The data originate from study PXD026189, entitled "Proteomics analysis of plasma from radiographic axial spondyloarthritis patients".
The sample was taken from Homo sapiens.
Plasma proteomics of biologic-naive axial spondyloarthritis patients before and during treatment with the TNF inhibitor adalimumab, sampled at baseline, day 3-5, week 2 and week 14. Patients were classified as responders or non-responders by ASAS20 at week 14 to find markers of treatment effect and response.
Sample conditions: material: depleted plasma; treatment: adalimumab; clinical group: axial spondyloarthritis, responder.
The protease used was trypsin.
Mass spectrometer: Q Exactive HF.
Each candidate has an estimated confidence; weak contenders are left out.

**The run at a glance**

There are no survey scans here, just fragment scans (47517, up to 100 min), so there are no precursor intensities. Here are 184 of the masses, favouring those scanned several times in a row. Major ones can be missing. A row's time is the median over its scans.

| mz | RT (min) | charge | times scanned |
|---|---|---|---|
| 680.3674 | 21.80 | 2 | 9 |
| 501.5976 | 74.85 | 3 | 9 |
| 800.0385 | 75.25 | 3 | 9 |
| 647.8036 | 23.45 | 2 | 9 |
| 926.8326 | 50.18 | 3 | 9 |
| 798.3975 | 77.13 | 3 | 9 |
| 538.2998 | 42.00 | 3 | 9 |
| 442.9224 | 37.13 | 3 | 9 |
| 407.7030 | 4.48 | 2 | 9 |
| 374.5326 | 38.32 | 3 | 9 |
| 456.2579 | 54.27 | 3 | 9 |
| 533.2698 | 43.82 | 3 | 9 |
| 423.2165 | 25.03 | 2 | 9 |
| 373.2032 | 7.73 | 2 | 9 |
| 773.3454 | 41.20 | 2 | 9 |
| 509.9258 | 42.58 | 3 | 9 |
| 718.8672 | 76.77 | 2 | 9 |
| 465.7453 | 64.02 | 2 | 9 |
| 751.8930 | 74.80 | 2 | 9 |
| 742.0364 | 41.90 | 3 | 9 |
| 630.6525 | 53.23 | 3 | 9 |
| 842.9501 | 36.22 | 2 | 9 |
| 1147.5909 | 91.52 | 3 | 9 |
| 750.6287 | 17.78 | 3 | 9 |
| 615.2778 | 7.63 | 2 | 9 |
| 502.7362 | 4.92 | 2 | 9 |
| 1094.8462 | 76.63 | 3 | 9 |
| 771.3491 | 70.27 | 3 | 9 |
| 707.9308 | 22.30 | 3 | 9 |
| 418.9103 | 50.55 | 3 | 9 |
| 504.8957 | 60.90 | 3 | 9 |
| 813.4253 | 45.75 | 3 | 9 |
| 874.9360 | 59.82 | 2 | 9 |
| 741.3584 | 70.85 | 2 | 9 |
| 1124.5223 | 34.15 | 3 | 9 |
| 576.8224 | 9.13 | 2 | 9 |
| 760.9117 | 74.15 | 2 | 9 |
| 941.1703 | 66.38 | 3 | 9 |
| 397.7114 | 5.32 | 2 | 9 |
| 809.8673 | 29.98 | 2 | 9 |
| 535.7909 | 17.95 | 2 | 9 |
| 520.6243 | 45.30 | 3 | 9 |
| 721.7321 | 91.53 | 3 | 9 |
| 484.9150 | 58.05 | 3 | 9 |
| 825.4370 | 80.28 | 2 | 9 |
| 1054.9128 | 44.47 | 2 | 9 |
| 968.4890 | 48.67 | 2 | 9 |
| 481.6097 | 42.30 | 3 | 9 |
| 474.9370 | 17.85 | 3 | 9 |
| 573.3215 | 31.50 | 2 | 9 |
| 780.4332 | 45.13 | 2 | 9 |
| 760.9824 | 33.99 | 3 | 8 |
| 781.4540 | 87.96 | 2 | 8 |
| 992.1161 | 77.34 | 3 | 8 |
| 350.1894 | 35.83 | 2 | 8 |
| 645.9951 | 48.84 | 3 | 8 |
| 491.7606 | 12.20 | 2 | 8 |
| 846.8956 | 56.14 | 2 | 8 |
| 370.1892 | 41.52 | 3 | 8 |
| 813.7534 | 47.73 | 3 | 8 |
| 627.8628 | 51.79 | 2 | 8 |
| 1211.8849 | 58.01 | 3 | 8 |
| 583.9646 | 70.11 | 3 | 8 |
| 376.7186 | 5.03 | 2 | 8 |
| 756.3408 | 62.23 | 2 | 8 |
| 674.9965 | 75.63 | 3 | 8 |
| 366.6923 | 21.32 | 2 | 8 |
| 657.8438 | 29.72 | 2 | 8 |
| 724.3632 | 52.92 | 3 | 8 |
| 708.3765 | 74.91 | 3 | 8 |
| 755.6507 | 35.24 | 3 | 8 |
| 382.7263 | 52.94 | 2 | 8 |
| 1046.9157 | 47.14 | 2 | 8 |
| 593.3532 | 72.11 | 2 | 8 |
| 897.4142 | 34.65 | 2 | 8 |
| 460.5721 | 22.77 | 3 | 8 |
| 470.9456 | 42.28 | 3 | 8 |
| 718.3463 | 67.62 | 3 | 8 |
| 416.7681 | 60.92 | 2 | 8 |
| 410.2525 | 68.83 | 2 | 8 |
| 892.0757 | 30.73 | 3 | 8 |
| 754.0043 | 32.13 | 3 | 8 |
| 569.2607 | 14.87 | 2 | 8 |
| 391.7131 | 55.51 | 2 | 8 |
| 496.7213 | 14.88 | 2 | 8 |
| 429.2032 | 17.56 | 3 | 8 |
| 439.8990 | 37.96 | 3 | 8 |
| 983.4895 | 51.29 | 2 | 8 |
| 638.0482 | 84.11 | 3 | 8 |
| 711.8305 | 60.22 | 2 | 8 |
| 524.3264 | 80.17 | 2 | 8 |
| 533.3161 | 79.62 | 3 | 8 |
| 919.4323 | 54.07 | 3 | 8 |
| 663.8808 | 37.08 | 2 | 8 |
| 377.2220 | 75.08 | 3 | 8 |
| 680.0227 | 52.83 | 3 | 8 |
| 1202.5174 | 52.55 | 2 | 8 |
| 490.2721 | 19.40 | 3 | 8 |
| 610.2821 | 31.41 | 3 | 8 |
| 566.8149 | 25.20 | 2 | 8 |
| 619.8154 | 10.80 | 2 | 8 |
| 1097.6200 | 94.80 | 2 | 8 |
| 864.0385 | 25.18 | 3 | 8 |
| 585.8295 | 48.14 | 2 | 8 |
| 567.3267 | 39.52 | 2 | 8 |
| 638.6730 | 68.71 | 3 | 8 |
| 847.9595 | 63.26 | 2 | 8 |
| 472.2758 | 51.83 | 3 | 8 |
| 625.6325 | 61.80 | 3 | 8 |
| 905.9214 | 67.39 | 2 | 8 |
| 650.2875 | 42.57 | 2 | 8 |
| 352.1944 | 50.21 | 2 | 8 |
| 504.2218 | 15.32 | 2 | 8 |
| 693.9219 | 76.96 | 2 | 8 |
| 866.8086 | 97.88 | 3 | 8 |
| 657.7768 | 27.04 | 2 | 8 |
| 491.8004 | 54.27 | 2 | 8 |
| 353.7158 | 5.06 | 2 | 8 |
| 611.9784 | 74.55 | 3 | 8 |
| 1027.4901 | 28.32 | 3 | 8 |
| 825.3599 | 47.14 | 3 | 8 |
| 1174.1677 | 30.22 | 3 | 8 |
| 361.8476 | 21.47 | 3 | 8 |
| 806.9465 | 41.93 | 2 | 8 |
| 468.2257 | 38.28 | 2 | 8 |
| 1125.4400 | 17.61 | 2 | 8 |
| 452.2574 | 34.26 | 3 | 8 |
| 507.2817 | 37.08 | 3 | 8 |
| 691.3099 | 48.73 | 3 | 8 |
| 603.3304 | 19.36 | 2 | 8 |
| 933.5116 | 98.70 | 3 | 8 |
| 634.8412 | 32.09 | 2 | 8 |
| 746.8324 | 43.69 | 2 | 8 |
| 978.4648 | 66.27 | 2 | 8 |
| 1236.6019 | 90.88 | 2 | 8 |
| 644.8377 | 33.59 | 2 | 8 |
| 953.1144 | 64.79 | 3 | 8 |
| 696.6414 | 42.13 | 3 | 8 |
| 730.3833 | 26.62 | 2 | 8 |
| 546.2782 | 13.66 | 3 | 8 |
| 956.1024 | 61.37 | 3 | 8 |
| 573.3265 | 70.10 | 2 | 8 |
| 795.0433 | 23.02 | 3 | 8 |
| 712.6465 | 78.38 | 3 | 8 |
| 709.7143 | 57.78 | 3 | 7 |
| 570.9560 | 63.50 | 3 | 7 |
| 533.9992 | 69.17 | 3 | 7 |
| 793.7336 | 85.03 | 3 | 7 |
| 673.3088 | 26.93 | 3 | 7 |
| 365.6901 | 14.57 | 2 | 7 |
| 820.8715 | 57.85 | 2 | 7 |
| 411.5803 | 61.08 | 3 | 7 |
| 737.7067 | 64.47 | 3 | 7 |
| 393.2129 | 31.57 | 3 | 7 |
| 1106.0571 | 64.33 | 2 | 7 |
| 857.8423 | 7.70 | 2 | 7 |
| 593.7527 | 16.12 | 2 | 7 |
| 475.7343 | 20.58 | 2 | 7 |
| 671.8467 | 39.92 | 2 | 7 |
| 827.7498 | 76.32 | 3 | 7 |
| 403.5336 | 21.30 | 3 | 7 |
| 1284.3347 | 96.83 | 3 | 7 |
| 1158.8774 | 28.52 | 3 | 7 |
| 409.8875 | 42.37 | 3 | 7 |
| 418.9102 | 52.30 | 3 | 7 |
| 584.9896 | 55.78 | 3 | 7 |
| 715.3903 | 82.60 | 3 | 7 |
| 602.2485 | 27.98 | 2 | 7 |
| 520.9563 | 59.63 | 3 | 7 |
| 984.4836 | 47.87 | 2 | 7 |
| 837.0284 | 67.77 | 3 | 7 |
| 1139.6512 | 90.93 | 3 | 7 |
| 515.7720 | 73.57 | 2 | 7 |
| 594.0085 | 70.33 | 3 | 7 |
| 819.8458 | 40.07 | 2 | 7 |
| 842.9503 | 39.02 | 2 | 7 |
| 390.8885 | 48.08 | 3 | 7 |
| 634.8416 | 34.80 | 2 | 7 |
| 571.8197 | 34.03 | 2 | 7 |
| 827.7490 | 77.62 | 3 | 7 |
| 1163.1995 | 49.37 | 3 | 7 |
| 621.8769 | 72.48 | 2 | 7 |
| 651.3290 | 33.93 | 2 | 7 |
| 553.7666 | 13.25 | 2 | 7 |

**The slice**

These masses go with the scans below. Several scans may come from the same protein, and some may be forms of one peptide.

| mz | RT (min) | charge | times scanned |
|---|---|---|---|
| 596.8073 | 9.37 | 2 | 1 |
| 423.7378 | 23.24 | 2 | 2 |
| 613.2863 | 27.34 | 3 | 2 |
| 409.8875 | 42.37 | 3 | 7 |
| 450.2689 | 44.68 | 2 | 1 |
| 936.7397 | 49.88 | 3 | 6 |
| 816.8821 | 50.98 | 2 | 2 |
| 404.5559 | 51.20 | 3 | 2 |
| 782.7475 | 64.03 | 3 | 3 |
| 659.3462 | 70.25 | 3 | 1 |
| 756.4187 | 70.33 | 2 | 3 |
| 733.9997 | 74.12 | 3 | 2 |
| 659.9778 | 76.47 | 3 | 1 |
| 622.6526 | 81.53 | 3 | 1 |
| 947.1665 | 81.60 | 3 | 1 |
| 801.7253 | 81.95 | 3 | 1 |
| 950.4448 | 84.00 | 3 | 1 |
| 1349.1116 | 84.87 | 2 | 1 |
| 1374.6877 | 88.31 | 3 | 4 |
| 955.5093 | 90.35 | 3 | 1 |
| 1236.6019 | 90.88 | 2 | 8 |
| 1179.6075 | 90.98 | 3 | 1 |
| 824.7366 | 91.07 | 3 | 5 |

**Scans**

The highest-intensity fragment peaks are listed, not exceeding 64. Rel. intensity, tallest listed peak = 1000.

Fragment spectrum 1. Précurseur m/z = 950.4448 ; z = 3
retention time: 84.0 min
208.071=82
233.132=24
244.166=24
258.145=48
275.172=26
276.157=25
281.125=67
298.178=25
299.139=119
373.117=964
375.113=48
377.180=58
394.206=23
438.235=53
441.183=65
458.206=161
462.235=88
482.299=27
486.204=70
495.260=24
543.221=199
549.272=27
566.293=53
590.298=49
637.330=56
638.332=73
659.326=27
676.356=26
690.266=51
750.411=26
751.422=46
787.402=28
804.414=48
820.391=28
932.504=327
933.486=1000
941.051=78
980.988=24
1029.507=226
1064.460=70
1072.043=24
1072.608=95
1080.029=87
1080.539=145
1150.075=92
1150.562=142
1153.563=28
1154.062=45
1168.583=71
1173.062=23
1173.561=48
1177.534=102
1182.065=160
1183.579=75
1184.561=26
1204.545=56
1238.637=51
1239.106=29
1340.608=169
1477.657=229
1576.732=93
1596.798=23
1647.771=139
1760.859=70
Assigned peaks:
ion	m/z
y2	276.157
y3	462.235
y4	590.298
y6	820.391
y8	1064.460
y9	1177.534
y10	1340.608
y11	1477.657
y12	1576.732
y13	1647.771
y14	1760.859
y16^2+	980.988
y17^2+	1029.507
y18^2+	1080.029
y2-H2O	258.145
b3-NH3	373.117
b4-NH3	486.204
b5-NH3	543.221
int(PTV)	298.178
int(PTVIA)	482.299
y18^2+ isotope	1080.539
Proposed peptides:
* QNM(ox)IGMTPTVIAVHYLDETEQWEK 75%
* QNMIGM(ox)TPTVIAVHYLDETEQWEK 15%
Localization is not certain.
Source protein: Complement C3 (C3, P01024)

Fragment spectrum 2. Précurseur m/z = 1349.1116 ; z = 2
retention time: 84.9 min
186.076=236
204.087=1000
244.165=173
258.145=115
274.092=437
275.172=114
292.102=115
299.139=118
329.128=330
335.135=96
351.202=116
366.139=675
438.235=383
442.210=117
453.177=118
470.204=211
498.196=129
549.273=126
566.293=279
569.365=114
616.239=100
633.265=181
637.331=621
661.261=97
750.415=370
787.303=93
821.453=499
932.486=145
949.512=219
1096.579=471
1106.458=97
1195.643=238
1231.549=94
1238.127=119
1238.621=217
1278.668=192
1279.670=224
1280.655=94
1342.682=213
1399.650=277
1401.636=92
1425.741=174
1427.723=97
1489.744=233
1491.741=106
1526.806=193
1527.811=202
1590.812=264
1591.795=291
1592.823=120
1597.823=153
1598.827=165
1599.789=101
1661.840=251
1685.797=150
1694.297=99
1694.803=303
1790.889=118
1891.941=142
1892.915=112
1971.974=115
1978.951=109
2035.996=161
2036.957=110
Assigned peaks:
ion	m/z
y2	275.172
y3	438.235
y4	566.293
y5	637.331
y6	750.415
y7	821.453
y8	949.512
y9	1096.579
y10	1195.643
y11	1342.682
y12	1489.744
y13	1590.812
y14	1661.840
y15	1790.889
y16	1891.941
y17	1978.951
y18	2035.996
b5	498.196
b6	661.261
y2-NH3	258.145
y4-NH3	549.273
y8-NH3	932.486
y13-CH4SO	1526.806
y18-CH4SO	1971.974
b8-H2O	787.303
a2	299.139
a5	470.204
a6	633.265
int(YGGG)	335.135
y13-CH4SO isotope	1527.811
Proposed peptides:
* YYGGGYGSTQ(deam)ATFM(ox)VFQALAQYQK with an M+1 precursor 90%
Source protein: Complement C3 (C3, P01024)

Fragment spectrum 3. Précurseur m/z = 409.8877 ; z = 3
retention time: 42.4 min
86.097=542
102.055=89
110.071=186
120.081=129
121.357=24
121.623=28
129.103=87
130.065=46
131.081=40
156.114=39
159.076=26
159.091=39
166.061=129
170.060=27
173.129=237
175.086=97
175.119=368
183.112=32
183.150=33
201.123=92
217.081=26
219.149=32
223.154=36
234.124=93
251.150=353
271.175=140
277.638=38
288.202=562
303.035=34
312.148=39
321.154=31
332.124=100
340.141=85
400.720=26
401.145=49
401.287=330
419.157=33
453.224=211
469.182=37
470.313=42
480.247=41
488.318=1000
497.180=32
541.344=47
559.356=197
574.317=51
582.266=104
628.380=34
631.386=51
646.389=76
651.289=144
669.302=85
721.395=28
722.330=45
Assigned peaks:
ion	m/z
y1	175.119
y2	288.202
y3	401.287
y4	488.318
y5	559.356
y6	646.389
b2	251.150
b3	453.224
b4	582.266
b5	669.302
y2-NH3	271.175
y4-H2O	470.313
y5-H2O	541.344
y6-H2O	628.380
y8-H2O^2+	480.247
b5-H2O	651.289
b6-H2O	722.330
a2	223.154
int(SA-CO)	131.081
int(SA)	159.076
int(SL-CO)	173.129
int(SL-H2O)	183.112
int(SL)	201.123
int(ES)	217.081
int(W(ox)E)	332.124
int(HW(ox))	340.141
int(W(ox)ES-H2O)	401.145
int(W(ox)ES)	419.157
int(HW(ox)E)	469.182
imm L/I	86.097
imm E	102.055
imm H	110.071
imm W	159.091
Proposed peptides:
* IHW(ox)ESASLLR 75%
Source protein: Complement C3 (C3, P01024), if the peptide is right

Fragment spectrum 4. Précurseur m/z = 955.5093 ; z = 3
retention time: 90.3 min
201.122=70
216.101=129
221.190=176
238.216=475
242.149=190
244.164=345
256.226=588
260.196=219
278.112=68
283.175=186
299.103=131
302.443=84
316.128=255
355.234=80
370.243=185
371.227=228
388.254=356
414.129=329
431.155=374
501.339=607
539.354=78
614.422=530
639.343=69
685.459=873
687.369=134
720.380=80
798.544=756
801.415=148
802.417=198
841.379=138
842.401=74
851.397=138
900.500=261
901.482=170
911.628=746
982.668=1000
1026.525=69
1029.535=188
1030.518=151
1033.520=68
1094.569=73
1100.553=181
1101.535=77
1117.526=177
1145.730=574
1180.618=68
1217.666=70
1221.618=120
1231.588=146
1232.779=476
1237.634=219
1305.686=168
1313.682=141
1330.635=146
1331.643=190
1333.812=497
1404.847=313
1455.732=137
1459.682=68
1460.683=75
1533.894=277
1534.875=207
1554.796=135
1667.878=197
Assigned peaks:
ion	m/z
y2	260.196
y3	388.254
y4	501.339
y5	614.422
y6	685.459
y7	798.544
y8	911.628
y9	982.668
y10	1145.730
y11	1232.779
y12	1333.812
y13	1404.847
y14	1533.894
b2	316.128
b3	431.155
b7	841.379
b9	1117.526
b10	1231.588
b11	1330.635
b12	1459.682
y3-H2O	370.243
y3-NH3	371.227
b15-NH3^2+	851.397
int(QL)	242.149
int(YN)	278.112
int(PGK)	283.175
int(LLQ)	355.234
b11 isotope	1331.643
b12 isotope	1460.683
Proposed peptides:
* WEDPGKQLYNVEATSYALLALLQLK with an M+1 precursor 80%
Source protein: Complement C3 (C3, P01024), if the peptide is right

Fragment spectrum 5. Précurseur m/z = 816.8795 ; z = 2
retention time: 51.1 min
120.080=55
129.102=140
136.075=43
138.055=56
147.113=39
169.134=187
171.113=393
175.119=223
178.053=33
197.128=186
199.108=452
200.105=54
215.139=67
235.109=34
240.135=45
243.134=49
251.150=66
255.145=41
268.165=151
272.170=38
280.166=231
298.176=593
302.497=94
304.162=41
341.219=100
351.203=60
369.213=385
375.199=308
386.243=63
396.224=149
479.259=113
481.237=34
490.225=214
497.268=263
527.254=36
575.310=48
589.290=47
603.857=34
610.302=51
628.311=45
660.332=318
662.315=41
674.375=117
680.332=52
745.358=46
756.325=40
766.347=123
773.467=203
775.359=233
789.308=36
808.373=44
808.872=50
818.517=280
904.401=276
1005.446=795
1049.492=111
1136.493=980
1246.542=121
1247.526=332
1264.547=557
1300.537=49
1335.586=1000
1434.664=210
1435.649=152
Assigned peaks:
ion	m/z
y1	175.119
y2	304.162
y3	375.199
y4	490.225
y5	589.290
y6	660.332
y7	775.359
y8	904.401
y9	1005.446
y10	1136.493
y11	1264.547
y12	1335.586
y13	1434.664
y14^2+	766.347
b2	199.108
b3	298.176
b4	369.213
b5	497.268
b6	628.311
y11-H2O	1246.542
y11-NH3	1247.526
b3-H2O	280.166
b4-H2O	351.203
b5-H2O	479.259
b6-H2O	610.302
a2	171.113
a4	341.219
p-NH3^2+	808.373
int(PV-CO)	169.134
int(PV)	197.128
int(AQ)	200.105
int(PVA)	268.165
int(PVAQ)	396.224
p-NH3^2+ isotope	808.872
Proposed peptides:
* TPVAQMTEDAVDAER 99%
Source protein: Complement C3 (C3, P01024)

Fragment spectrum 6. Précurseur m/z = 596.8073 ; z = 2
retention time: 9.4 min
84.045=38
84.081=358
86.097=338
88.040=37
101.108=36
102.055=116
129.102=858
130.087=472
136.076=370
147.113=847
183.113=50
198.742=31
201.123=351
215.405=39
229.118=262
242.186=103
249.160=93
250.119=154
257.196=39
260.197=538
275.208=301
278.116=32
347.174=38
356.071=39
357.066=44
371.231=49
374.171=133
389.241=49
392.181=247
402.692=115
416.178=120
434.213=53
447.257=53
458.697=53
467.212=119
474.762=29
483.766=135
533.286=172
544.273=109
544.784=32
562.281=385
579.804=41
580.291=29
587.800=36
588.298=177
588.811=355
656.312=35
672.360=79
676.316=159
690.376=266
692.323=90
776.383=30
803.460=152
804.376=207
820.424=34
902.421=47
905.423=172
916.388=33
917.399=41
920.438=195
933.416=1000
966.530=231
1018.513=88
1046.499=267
Assigned peaks:
ion	m/z
y1	147.113
y2	260.197
y3	389.241
b2	278.116
b3	434.213
b4	562.281
b5	676.316
b6	804.376
b6^2+	402.692
b7	933.416
b7^2+	467.212
b8	1046.499
y1-H2O	129.102
y1-NH3	130.087
y2-H2O	242.186
y3-H2O	371.231
b7-NH3	916.388
b7-NH3^2+	458.697
a2	250.119
a6	776.383
a7	905.423
a8	1018.513
p-H2O^2+	587.800
p-NH3^2+	588.298
imm E-H2O	84.045
imm K-NH3	84.081
imm L/I	86.097
imm K	101.108
imm E	102.055
imm Y	136.076
Proposed peptides:
* NYRQNQELK 99%
Source protein: Complement C3 (C3, P01024)

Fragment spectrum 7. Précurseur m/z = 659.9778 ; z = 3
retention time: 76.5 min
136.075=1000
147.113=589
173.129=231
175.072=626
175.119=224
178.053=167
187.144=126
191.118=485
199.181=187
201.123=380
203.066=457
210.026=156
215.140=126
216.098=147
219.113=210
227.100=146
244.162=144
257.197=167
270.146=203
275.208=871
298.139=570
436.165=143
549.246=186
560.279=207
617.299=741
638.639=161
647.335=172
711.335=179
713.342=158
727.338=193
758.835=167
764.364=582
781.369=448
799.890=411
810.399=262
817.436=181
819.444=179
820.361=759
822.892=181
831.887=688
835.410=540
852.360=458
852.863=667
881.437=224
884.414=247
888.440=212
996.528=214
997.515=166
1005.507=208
Assigned peaks:
ion	m/z
y1	147.113
y2	275.208
y6	711.335
y7	810.399
y8	881.437
y13^2+	781.369
y14^2+	831.887
y15^2+	888.440
b2	203.066
y2-H2O	257.197
y6-CH4SO	647.335
y8-CH4SO	817.436
y14-CH4SO^2+	799.890
y14-H2O^2+	822.892
b3-H2O	298.139
a2	175.072
p-CH4SO^3+	638.639
Proposed peptides:
* DSITTWEILAVSM(ox)SDKK with a calcium ion in place of two protons (+37.947 Da); the site is not settled 90%
Source protein: Complement C3 (C3, P01024)

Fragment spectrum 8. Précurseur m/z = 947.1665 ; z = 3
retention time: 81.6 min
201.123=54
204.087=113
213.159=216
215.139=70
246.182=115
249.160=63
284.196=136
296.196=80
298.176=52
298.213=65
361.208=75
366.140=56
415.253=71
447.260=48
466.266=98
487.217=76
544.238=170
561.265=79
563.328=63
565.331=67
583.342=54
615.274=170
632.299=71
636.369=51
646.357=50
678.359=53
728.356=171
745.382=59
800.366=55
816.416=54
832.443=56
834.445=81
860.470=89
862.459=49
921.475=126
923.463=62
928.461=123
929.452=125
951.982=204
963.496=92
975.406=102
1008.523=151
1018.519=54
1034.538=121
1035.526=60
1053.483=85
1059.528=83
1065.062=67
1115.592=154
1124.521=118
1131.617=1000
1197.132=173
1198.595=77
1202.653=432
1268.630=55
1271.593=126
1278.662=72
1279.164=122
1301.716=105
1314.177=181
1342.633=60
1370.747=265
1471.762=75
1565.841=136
Assigned peaks:
ion	m/z
y2	246.182
y3	361.208
y5	646.357
y9	1018.519
y17^2+	923.463
y18^2+	951.982
y19^2+	1008.523
y20^2+	1065.062
y21^2+	1115.592
y22^2+	1197.132
y23^2+	1278.662
y24^2+	1314.177
b2	213.159
b3	284.196
b4	447.260
y23^2+ isotope	1279.164
Proposed peptides:
* LVAYYTLIGASGQ(deam)REVVADSVWVDVK 85%
Source protein: Complement C3 (C3, P01024)

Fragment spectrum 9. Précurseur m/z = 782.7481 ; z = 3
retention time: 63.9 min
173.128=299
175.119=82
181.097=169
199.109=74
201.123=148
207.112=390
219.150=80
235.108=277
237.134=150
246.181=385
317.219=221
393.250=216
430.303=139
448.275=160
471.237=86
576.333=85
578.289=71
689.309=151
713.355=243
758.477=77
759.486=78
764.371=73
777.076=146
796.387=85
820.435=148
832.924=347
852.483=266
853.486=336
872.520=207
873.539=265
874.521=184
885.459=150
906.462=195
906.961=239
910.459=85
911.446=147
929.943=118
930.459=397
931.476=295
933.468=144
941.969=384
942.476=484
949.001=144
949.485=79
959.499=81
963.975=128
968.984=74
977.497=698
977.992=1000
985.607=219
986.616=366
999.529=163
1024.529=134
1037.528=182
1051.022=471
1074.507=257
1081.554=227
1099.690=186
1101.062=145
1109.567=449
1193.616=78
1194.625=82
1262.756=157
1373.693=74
Assigned peaks:
ion	m/z
y2	246.181
y3	393.250
y10	1024.529
y17^2+	949.001
y18^2+	999.529
y20^2+	1109.567
b5	578.289
b7	820.435
b10	1194.625
b15^2+	832.924
b16^2+	906.462
b17^2+	941.969
b18^2+	977.497
b19^2+	1051.022
y9-NH3	910.459
y20-NH3^2+	1101.062
b17-NH3^2+	933.468
b18-NH3^2+	968.984
p-NH3^3+	777.076
b16^2+ isotope	906.961
b17^2+ isotope	942.476
b18^2+ isotope	977.992
Proposed peptides:
* KGYTQQ(deam)LAFRQPSSAFAAFVK 65%
* KGYTQ(deam)QLAFRQPSSAFAAFVK 15%
* KGYTQQLAFRQ(deam)PSSAFAAFVK 10%
Localization is not certain.
Source protein: Complement C3 (C3, P01024)

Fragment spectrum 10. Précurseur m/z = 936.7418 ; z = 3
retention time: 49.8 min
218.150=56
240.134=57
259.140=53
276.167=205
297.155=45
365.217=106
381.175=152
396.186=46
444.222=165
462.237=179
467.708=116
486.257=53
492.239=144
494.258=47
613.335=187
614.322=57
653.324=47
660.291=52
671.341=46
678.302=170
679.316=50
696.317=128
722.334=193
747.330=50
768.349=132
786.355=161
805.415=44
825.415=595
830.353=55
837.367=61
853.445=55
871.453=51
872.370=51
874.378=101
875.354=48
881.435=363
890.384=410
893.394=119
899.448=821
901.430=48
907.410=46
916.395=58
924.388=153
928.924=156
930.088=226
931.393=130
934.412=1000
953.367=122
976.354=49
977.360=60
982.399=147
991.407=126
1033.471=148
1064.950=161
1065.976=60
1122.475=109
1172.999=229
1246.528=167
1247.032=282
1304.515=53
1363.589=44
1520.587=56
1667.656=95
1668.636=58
Assigned peaks:
ion	m/z
y2	276.167
y4	492.239
y6	722.334
y7	837.367
y8	934.412
y8^2+	467.708
y9	1033.471
y12	1363.589
b6	671.341
b7	786.355
b8	899.448
y2-NH3	259.140
y8-H2O	916.395
b4-H2O	396.186
b6-H2O	653.324
b7-H2O	768.349
b8-H2O	881.435
a8	871.453
int(KEDI)	486.257
Proposed peptides:
* EGVQKEDIPPADLSDQVPDTESETR plus an iron(III) ion in place of three protons (+52.911 Da), site not determined 40%
Source protein: Complement C3 (C3, P01024), if the peptide is right

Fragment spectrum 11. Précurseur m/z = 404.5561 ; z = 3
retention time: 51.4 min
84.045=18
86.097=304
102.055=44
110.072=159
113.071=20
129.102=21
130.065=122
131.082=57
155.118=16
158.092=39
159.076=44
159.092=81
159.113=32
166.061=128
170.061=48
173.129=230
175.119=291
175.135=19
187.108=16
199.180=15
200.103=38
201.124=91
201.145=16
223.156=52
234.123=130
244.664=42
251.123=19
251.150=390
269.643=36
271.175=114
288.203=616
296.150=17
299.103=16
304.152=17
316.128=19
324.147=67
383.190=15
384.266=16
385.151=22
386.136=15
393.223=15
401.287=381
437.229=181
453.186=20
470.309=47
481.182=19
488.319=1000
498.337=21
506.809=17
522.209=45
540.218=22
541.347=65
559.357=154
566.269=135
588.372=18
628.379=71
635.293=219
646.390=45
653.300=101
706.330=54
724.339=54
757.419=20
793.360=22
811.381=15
Assigned peaks:
ion	m/z
y1	175.119
y2	288.203
y3	401.287
y3^2+	201.145
y4	488.319
y4^2+	244.664
y5	559.357
y6	646.390
b2	251.150
b3	437.229
b4	566.269
b5	653.300
b6	724.339
b7	811.381
y1-NH3	158.092
y2-NH3	271.175
y3-NH3	384.266
y4-H2O	470.309
y5-H2O	541.347
y6-H2O	628.379
y7-H2O	757.419
b5-H2O	635.293
b6-H2O	706.330
b7-H2O	793.360
a2	223.156
int(SA-CO)	131.082
int(SA)	159.076
int(SL-CO)	173.129
int(SL)	201.124
int(HW-CO)	296.150
int(WE)	316.128
int(HW)	324.147
int(HWE)	453.186
int(HWES)	540.218
imm E-H2O	84.045
imm L/I	86.097
imm E	102.055
imm H	110.072
imm W	159.092
Proposed peptides:
* IHWESASLLR 99%
Source protein: Complement C3 (C3, P01024)

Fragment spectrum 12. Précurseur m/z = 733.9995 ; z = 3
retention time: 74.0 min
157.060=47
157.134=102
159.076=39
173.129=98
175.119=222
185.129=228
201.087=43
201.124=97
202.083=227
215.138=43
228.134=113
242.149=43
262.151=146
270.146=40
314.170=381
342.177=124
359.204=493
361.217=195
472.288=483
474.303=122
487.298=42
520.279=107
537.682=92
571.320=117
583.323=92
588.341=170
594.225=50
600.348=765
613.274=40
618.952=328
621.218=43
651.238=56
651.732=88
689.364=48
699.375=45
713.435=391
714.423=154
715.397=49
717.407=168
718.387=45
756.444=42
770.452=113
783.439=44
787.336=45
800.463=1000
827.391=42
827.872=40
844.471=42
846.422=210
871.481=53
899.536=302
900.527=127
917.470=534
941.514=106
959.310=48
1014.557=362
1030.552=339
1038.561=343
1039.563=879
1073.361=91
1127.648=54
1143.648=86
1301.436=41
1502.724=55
Assigned peaks:
ion	m/z
y1	175.119
y2	262.151
y3	359.204
y4	472.288
y5	600.348
y6	713.435
y7	800.463
y8	899.536
y9	1014.557
y10	1127.648
b8	959.310
b9	1073.361
b11^2+	651.238
y3-NH3	342.177
y4-NH3^2+	228.134
y5-NH3	583.323
y7-NH3	783.439
int(SL-CO)	173.129
int(SL)	201.124
int(LQ)	242.149
Proposed peptides:
* DAPDHQELNLDVSLQLPSR with an iron(III) ion in place of three protons (+52.911 Da); the site is not settled 90%
Source protein: Complement C3 (C3, P01024)

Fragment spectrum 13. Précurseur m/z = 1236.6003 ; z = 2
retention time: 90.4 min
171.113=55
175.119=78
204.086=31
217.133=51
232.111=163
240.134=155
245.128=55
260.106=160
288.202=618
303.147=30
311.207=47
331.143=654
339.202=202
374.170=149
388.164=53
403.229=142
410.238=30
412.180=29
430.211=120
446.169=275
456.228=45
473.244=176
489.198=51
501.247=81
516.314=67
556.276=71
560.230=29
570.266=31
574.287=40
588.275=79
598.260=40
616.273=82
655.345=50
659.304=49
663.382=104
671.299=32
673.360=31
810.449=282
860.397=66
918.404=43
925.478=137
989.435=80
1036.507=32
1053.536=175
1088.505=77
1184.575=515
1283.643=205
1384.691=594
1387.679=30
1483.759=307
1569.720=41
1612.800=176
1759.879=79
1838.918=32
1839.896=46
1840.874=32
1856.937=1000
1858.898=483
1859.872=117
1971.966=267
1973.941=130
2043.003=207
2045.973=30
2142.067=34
Assigned peaks:
ion	m/z
y1	175.119
y2	288.202
y3	403.229
y4	516.314
y5	663.382
y6	810.449
y7	925.478
y8	1053.536
y9	1184.575
y10	1283.643
y11	1384.691
y12	1483.759
y13	1612.800
y14	1759.879
y15	1856.937
y16	1971.966
y17	2043.003
y18	2142.067
b2	171.113
b3	331.143
b4	430.211
b5	501.247
b6	616.273
b8	860.397
b9	989.435
b10	1088.505
y8-NH3	1036.507
y15-H2O	1838.918
y15-NH3	1839.896
b6-H2O	598.260
a3	303.147
int(PF-CO)	217.133
int(C(cam)V-CO)	232.111
int(PF)	245.128
int(C(cam)V)	260.106
int(PFE)	374.170
int(C(cam)VAD)	446.169
int(DPFE)	489.198
int(PFEVT)	574.287
int(PFEVTV)	673.360
Proposed peptides:
* GIC(cam)VADPFEVTVMQDFFIDLR 99%
Source protein: Complement C3 (C3, P01024)

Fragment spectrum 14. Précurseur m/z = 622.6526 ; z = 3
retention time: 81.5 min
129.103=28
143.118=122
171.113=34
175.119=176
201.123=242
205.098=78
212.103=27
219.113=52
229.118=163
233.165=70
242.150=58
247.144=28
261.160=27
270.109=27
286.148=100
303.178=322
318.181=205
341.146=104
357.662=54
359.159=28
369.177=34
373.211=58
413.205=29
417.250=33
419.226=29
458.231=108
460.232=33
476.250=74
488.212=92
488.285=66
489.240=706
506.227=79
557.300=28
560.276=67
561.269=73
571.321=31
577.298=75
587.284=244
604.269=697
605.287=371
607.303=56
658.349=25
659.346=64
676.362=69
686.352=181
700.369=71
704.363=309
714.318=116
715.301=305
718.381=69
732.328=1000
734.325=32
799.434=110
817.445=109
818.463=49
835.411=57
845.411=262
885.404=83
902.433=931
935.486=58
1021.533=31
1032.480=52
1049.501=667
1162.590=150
Assigned peaks:
ion	m/z
y1	175.119
y2	303.178
y4	489.240
y5	604.269
y6	732.328
y7	845.411
y8	902.433
y9	1049.501
y10	1162.590
b2	229.118
b6	605.287
b7	704.363
b8	817.445
b10	1021.533
y2-NH3	286.148
y6-H2O	714.318
y6-NH3	715.301
y6-H2O^2+	357.662
y8-NH3	885.404
y9-NH3	1032.480
b4-H2O	369.177
b6-H2O	587.284
b7-H2O	686.352
b8-H2O	799.434
a2	201.123
a6	577.298
a7	676.362
int(GI-CO)	143.118
int(GI)	171.113
int(FG)	205.098
int(AF)	219.113
int(IF-CO)	233.165
int(IQ)	242.150
int(FV)	247.144
int(IF)	261.160
int(AFV)	318.181
int(EGTA)	359.159
int(VIFG)	417.250
int(TAFV)	419.226
Proposed peptides:
* VEGTAFVIFGIQDGEQR 99%
Source protein: Complement C3 (C3, P01024)

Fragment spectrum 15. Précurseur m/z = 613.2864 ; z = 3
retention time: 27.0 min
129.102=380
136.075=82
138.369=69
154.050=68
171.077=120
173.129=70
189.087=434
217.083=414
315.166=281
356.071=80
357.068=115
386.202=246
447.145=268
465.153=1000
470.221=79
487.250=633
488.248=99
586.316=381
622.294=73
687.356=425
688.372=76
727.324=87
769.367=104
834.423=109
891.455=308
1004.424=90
Assigned peaks:
ion	m/z
y3	315.166
y4	386.202
y5	487.250
y6	586.316
y7	687.356
y8	834.423
y9	891.455
b2	217.083
b9	1004.424
y1-H2O	129.102
y5-NH3	470.221
a2	189.087
Proposed peptides:
* SEETKENEGFTVTAE(-h2o)GK 85%
Source protein: Complement C3 (C3, P01024)

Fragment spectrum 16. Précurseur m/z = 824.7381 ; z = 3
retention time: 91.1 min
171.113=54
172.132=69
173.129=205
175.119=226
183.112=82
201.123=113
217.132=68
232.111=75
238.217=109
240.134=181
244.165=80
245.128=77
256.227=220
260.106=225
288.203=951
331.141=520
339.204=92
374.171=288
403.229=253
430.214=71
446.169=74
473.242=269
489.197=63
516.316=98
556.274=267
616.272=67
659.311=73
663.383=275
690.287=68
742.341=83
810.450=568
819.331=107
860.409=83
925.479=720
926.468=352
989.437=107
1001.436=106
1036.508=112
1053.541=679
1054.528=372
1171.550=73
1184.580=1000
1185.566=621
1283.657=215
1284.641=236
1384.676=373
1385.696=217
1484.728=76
The same neutral mass as scan 13, at another charge. The peaks in common include that scan's y4, y5, y6, y7, y8, y9, y10 and y11.
Assigned peaks:
ion	m/z
y1	175.119
y2	288.203
y3	403.229
y4	516.316
y5	663.383
y6	810.450
y7	925.479
y8	1053.541
y9	1184.580
y10	1283.657
y11	1384.676
b2	171.113
b3	331.141
b4	430.214
b6	616.272
b8	860.409
b9	989.437
y8-NH3	1036.508
b11-H2O	1171.550
int(VT-CO)	173.129
int(VT-H2O)	183.112
int(VT)	201.123
int(PF-CO)	217.132
int(C(cam)V-CO)	232.111
int(PF)	245.128
int(C(cam)V)	260.106
int(PFE)	374.171
int(C(cam)VAD)	446.169
int(PFEV)	473.242
int(DPFE)	489.197
Proposed peptides:
* GIC(cam)VADPFEVTVMQDFFIDLR 99%
Source protein: Complement C3 (C3, P01024)

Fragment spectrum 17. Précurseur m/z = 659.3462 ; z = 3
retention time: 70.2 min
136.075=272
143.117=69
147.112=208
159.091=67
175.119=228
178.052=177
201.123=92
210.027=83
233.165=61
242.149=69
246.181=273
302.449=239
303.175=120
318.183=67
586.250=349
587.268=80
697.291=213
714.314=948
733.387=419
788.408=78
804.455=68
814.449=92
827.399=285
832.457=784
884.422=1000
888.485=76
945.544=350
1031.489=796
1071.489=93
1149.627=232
Assigned peaks:
ion	m/z
y1	175.119
y2	303.175
y5	586.250
y6	714.314
y7	827.399
y8	884.422
y9	1031.489
b7	733.387
b8	832.457
b9	945.544
b11	1149.627
y6-NH3	697.291
b8-H2O	814.449
a8	804.455
int(IQ)	242.149
int(AFV)	318.183
Proposed peptides:
* KVEGTAFVIFGIQD(-h2o)GEQR 50%
* KVEGTAFVIFGIQDGE(-h2o)QR 35%
Localization is not certain.
Source protein: Complement C3 (C3, P01024)

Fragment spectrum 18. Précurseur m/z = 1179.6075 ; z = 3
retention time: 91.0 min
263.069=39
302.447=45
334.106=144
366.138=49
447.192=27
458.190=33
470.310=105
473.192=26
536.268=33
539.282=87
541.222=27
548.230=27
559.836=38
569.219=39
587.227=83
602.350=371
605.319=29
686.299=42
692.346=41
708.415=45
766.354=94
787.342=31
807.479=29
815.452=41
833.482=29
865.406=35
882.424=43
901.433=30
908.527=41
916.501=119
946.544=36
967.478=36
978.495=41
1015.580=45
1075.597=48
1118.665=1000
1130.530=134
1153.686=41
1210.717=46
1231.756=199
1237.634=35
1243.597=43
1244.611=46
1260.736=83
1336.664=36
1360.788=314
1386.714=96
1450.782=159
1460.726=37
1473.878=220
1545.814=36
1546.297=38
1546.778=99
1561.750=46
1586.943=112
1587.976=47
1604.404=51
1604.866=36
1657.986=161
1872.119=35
Assigned peaks:
ion	m/z
y6	602.350
y9	916.501
y10	1015.580
y14	1561.750
y28^2+	1545.814
b2	263.069
b3	334.106
b4	447.192
b5	548.230
b7	766.354
b8	865.406
b9	978.495
y13-H2O^2+	692.346
y26-H2O^2+	1450.782
Proposed peptides:
* DM(ox)ALTAFVLISLQEAKDIC(cam)EEQVNSLPGSITK 90%
Source protein: Complement C3 (C3, P01024)

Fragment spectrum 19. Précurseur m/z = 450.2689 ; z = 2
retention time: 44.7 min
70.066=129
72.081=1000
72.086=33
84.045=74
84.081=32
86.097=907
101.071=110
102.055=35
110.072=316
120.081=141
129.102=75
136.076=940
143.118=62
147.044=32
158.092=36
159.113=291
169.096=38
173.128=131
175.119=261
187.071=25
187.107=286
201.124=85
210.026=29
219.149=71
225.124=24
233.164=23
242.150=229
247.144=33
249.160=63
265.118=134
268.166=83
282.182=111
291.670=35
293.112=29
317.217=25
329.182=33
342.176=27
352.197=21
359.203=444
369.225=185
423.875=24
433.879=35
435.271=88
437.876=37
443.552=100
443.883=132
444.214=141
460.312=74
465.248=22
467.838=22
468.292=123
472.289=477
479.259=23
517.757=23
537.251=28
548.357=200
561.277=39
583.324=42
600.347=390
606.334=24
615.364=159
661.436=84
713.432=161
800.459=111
Assigned peaks:
ion	m/z
y1	175.119
y3	359.203
y4	472.289
y5	600.347
y6	713.432
y7	800.459
b2	187.107
y1-NH3	158.092
y3-NH3	342.176
y5-NH3	583.324
y5-H2O^2+	291.670
b2-H2O	169.096
b3-H2O	282.182
a2	159.113
int(SL-CO)	173.128
int(SL)	201.124
int(LQ)	242.150
int(SLQ)	329.182
imm P	70.066
imm V	72.081
imm Q-NH3	84.045
imm L/I	86.097
imm Q	101.071
Proposed peptides:
* VSLQLPSR 50%
* VSIQLPSR 50%
Leucine and isoleucine cannot be told apart here.
Source protein: Complement C3 (C3, P01024)

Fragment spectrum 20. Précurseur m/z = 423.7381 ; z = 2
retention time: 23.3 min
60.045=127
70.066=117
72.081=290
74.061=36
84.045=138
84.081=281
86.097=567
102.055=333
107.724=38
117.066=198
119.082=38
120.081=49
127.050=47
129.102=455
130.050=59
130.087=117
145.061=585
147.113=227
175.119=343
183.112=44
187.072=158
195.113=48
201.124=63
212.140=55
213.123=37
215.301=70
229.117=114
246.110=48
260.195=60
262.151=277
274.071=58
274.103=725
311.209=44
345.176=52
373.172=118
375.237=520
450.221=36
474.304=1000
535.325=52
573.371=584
Assigned peaks:
ion	m/z
y1	175.119
y2	262.151
y3	375.237
y4	474.304
y5	573.371
b2	145.061
b3	274.103
b4	373.172
b2-H2O	127.050
a1	60.045
a2	117.066
a3	246.110
a4	345.176
int(LS-H2O)	183.112
int(GE)	187.072
int(LS)	201.124
int(EV)	229.117
imm V	72.081
imm E-H2O	84.045
imm L/I	86.097
imm E	102.055
Proposed peptides:
* SGEVVLSR 99%
Source protein: Complement C3 (C3, P01024)

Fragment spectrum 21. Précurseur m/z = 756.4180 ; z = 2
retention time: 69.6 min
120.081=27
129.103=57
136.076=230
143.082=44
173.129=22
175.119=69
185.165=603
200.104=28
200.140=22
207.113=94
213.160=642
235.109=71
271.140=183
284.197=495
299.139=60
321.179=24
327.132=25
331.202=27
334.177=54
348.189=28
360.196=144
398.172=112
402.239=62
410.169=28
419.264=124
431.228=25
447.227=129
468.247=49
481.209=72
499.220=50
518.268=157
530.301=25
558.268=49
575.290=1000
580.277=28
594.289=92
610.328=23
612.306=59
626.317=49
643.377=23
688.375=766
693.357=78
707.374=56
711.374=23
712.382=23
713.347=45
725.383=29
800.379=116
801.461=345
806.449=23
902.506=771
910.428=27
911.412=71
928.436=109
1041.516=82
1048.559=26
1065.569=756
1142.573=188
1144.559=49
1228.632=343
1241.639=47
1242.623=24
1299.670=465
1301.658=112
Assigned peaks:
ion	m/z
y1	175.119
y3	360.196
y4	447.227
y5	518.268
y6	575.290
y7	688.375
y8	801.461
y9	902.506
y10	1065.569
y11	1228.632
y12	1299.670
b2	213.160
b3	284.197
b5	610.328
b6	711.374
y6-NH3	558.268
b6-H2O	693.357
b7-H2O	806.449
a2	185.165
int(AY-CO)	207.113
int(AY)	235.109
int(YY-CO)	299.139
int(YY)	327.132
int(VAY)	334.177
int(AYY)	398.172
int(AYYT)	499.220
imm Y	136.076
Proposed peptides:
* LVAYYTLIGASGQR 99%
Source protein: Complement C3 (C3, P01024)

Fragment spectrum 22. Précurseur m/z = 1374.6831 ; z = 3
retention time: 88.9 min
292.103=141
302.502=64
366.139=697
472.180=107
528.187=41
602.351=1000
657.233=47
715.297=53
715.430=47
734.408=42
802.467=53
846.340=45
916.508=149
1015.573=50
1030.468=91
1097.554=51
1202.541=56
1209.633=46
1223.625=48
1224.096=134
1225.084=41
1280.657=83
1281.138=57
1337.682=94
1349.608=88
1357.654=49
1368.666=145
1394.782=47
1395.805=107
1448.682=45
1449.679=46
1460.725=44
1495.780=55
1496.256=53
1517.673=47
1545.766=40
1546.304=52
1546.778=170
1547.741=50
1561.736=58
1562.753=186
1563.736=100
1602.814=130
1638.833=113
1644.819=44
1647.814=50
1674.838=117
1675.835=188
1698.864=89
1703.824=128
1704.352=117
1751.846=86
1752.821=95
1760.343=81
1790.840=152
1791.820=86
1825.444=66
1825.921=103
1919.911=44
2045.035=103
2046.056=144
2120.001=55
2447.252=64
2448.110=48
Relative to scan 18, this peptide measures about 585.23 Da heavier. Recurring here: scan 18's y6, y9 and y10.
Assigned peaks:
ion	m/z
y6	602.351
y7	715.430
y8	802.467
y9	916.508
y10	1015.573
y14	1562.753
y15	1675.835
y16	1790.840
y23^2+	1281.138
y24^2+	1337.682
y26^2+	1460.725
y27^2+	1496.256
y28^2+	1546.778
y30^2+	1638.833
y31^2+	1704.352
y33^2+	1825.921
b4	472.180
b6	715.297
b7	846.340
b9	1030.468
b11	1202.541
b12	1349.608
b13	1448.682
b15	1674.838
b22	2447.252
b22^2+	1224.096
b23^2+	1280.657
b31-H2O^2+	1751.846
p-H2O^3+	1368.666
b13 isotope	1449.679
Proposed peptides:
* NNNEKDMALTAFVLISLQ(deam)EAKDIC(cam)EEQ(deam)VNSLPGSITK 70%
* NNNEKDMALTAFVLISLQEAKDIC(cam)EEQ(deam)VNSLPGSITK with an M+1 precursor 5%
Either deamidation, or the instrument picked a heavier isotope.
Source protein: Complement C3 (C3, P01024), if the peptide is right

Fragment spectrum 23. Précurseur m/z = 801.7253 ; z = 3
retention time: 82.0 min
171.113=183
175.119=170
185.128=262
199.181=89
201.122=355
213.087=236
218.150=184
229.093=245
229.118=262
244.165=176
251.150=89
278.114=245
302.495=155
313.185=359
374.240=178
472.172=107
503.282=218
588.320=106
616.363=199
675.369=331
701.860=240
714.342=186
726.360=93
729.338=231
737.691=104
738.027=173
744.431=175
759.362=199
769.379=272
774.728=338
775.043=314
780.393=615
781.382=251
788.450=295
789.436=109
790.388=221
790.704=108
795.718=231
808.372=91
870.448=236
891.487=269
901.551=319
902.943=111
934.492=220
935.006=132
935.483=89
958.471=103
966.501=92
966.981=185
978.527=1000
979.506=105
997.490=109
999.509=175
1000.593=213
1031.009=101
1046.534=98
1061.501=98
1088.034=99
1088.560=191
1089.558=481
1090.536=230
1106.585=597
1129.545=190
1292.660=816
Assigned peaks:
ion	m/z
y2	218.150
y6	675.369
y7	788.450
y8	901.551
y9	1000.593
y17^2+	966.501
y18^2+	1031.009
y19^2+	1088.034
b2	229.093
b4	472.172
b14^2+	808.372
y2-NH3	201.122
p-CH4SO^3+	780.393
p-H2O^3+	795.718
Proposed peptides:
* NNNEKDM(ox)ALTAFVLISLQEAK with a potassium ion in place of a proton (+37.956 Da) (unlocalised) 40%
Source protein: Complement C3 (C3, P01024), if the peptide is right

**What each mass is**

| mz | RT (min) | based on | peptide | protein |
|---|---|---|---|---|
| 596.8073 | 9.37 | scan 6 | NYRQNQELK | C3 |
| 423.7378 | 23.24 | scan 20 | SGEVVLSR | C3 |
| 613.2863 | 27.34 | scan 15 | SEETKENEGFTVTAE(-h2o)GK | C3 |
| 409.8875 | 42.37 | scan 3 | IHW(ox)ESASLLR (uncertain) | C3, if the peptide is right |
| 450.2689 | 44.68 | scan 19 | VSLQLPSR (I or L uncertain) | C3 |
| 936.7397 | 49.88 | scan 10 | EGVQKEDIPPADLSDQVPDTESETR + an iron(III) ion in place of three protons (+52.911 Da) (site open) (only a guess) | C3, if the peptide is right |
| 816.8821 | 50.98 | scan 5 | TPVAQMTEDAVDAER | C3 |
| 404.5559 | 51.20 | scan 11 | IHWESASLLR | C3 |
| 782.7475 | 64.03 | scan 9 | KGYTQQ(deam)LAFRQPSSAFAAFVK (site uncertain) | C3 |
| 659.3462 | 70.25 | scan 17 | KVEGTAFVIFGIQD(-h2o)GEQR (site uncertain) | C3 |
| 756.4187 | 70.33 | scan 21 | LVAYYTLIGASGQR | C3 |
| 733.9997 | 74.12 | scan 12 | DAPDHQELNLDVSLQLPSR with an iron(III) ion in place of three protons (+52.911 Da) (unlocalised) | C3 |
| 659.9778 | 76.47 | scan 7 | DSITTWEILAVSM(ox)SDKK plus a calcium ion in place of two protons (+37.947 Da), site not determined | C3 |
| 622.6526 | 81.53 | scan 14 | VEGTAFVIFGIQDGEQR | C3 |
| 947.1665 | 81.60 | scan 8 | LVAYYTLIGASGQ(deam)REVVADSVWVDVK | C3 |
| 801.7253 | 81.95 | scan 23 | NNNEKDM(ox)ALTAFVLISLQEAK plus a potassium ion in place of a proton (+37.956 Da), site not determined (only a guess) | C3, if the peptide is right |
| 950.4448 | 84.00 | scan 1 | QNM(ox)IGMTPTVIAVHYLDETEQWEK (site uncertain) | C3 |
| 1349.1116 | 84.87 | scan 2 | YYGGGYGSTQ(deam)ATFM(ox)VFQALAQYQK with an M+1 precursor | C3 |
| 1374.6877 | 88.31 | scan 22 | NNNEKDMALTAFVLISLQ(deam)EAKDIC(cam)EEQ(deam)VNSLPGSITK (uncertain) | C3, if the peptide is right |
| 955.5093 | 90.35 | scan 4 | WEDPGKQLYNVEATSYALLALLQLK with an M+1 precursor (uncertain) | C3, if the peptide is right |
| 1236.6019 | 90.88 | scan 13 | GIC(cam)VADPFEVTVMQDFFIDLR | C3 |
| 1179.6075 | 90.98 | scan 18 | DM(ox)ALTAFVLISLQEAKDIC(cam)EEQVNSLPGSITK | C3 |
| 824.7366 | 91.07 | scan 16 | GIC(cam)VADPFEVTVMQDFFIDLR | C3 |

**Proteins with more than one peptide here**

- Scans 1, 2, 5, 6, 7, 8, 9, 11, 12, 13, 14, 15, 16, 17, 18, 19, 20 and 21: 17 peptides of Complement C3 (C3, P01024). These scans cover residues 264-281, 297-304, 531-556, 797-834, 853-861, 985-999, 1013-1036, 1051-1071, 1140-1171, 1261-1303 and 1311-1337 of its 1663 residues. Scans 3, 4, 10, 22 and 23 may belong here too.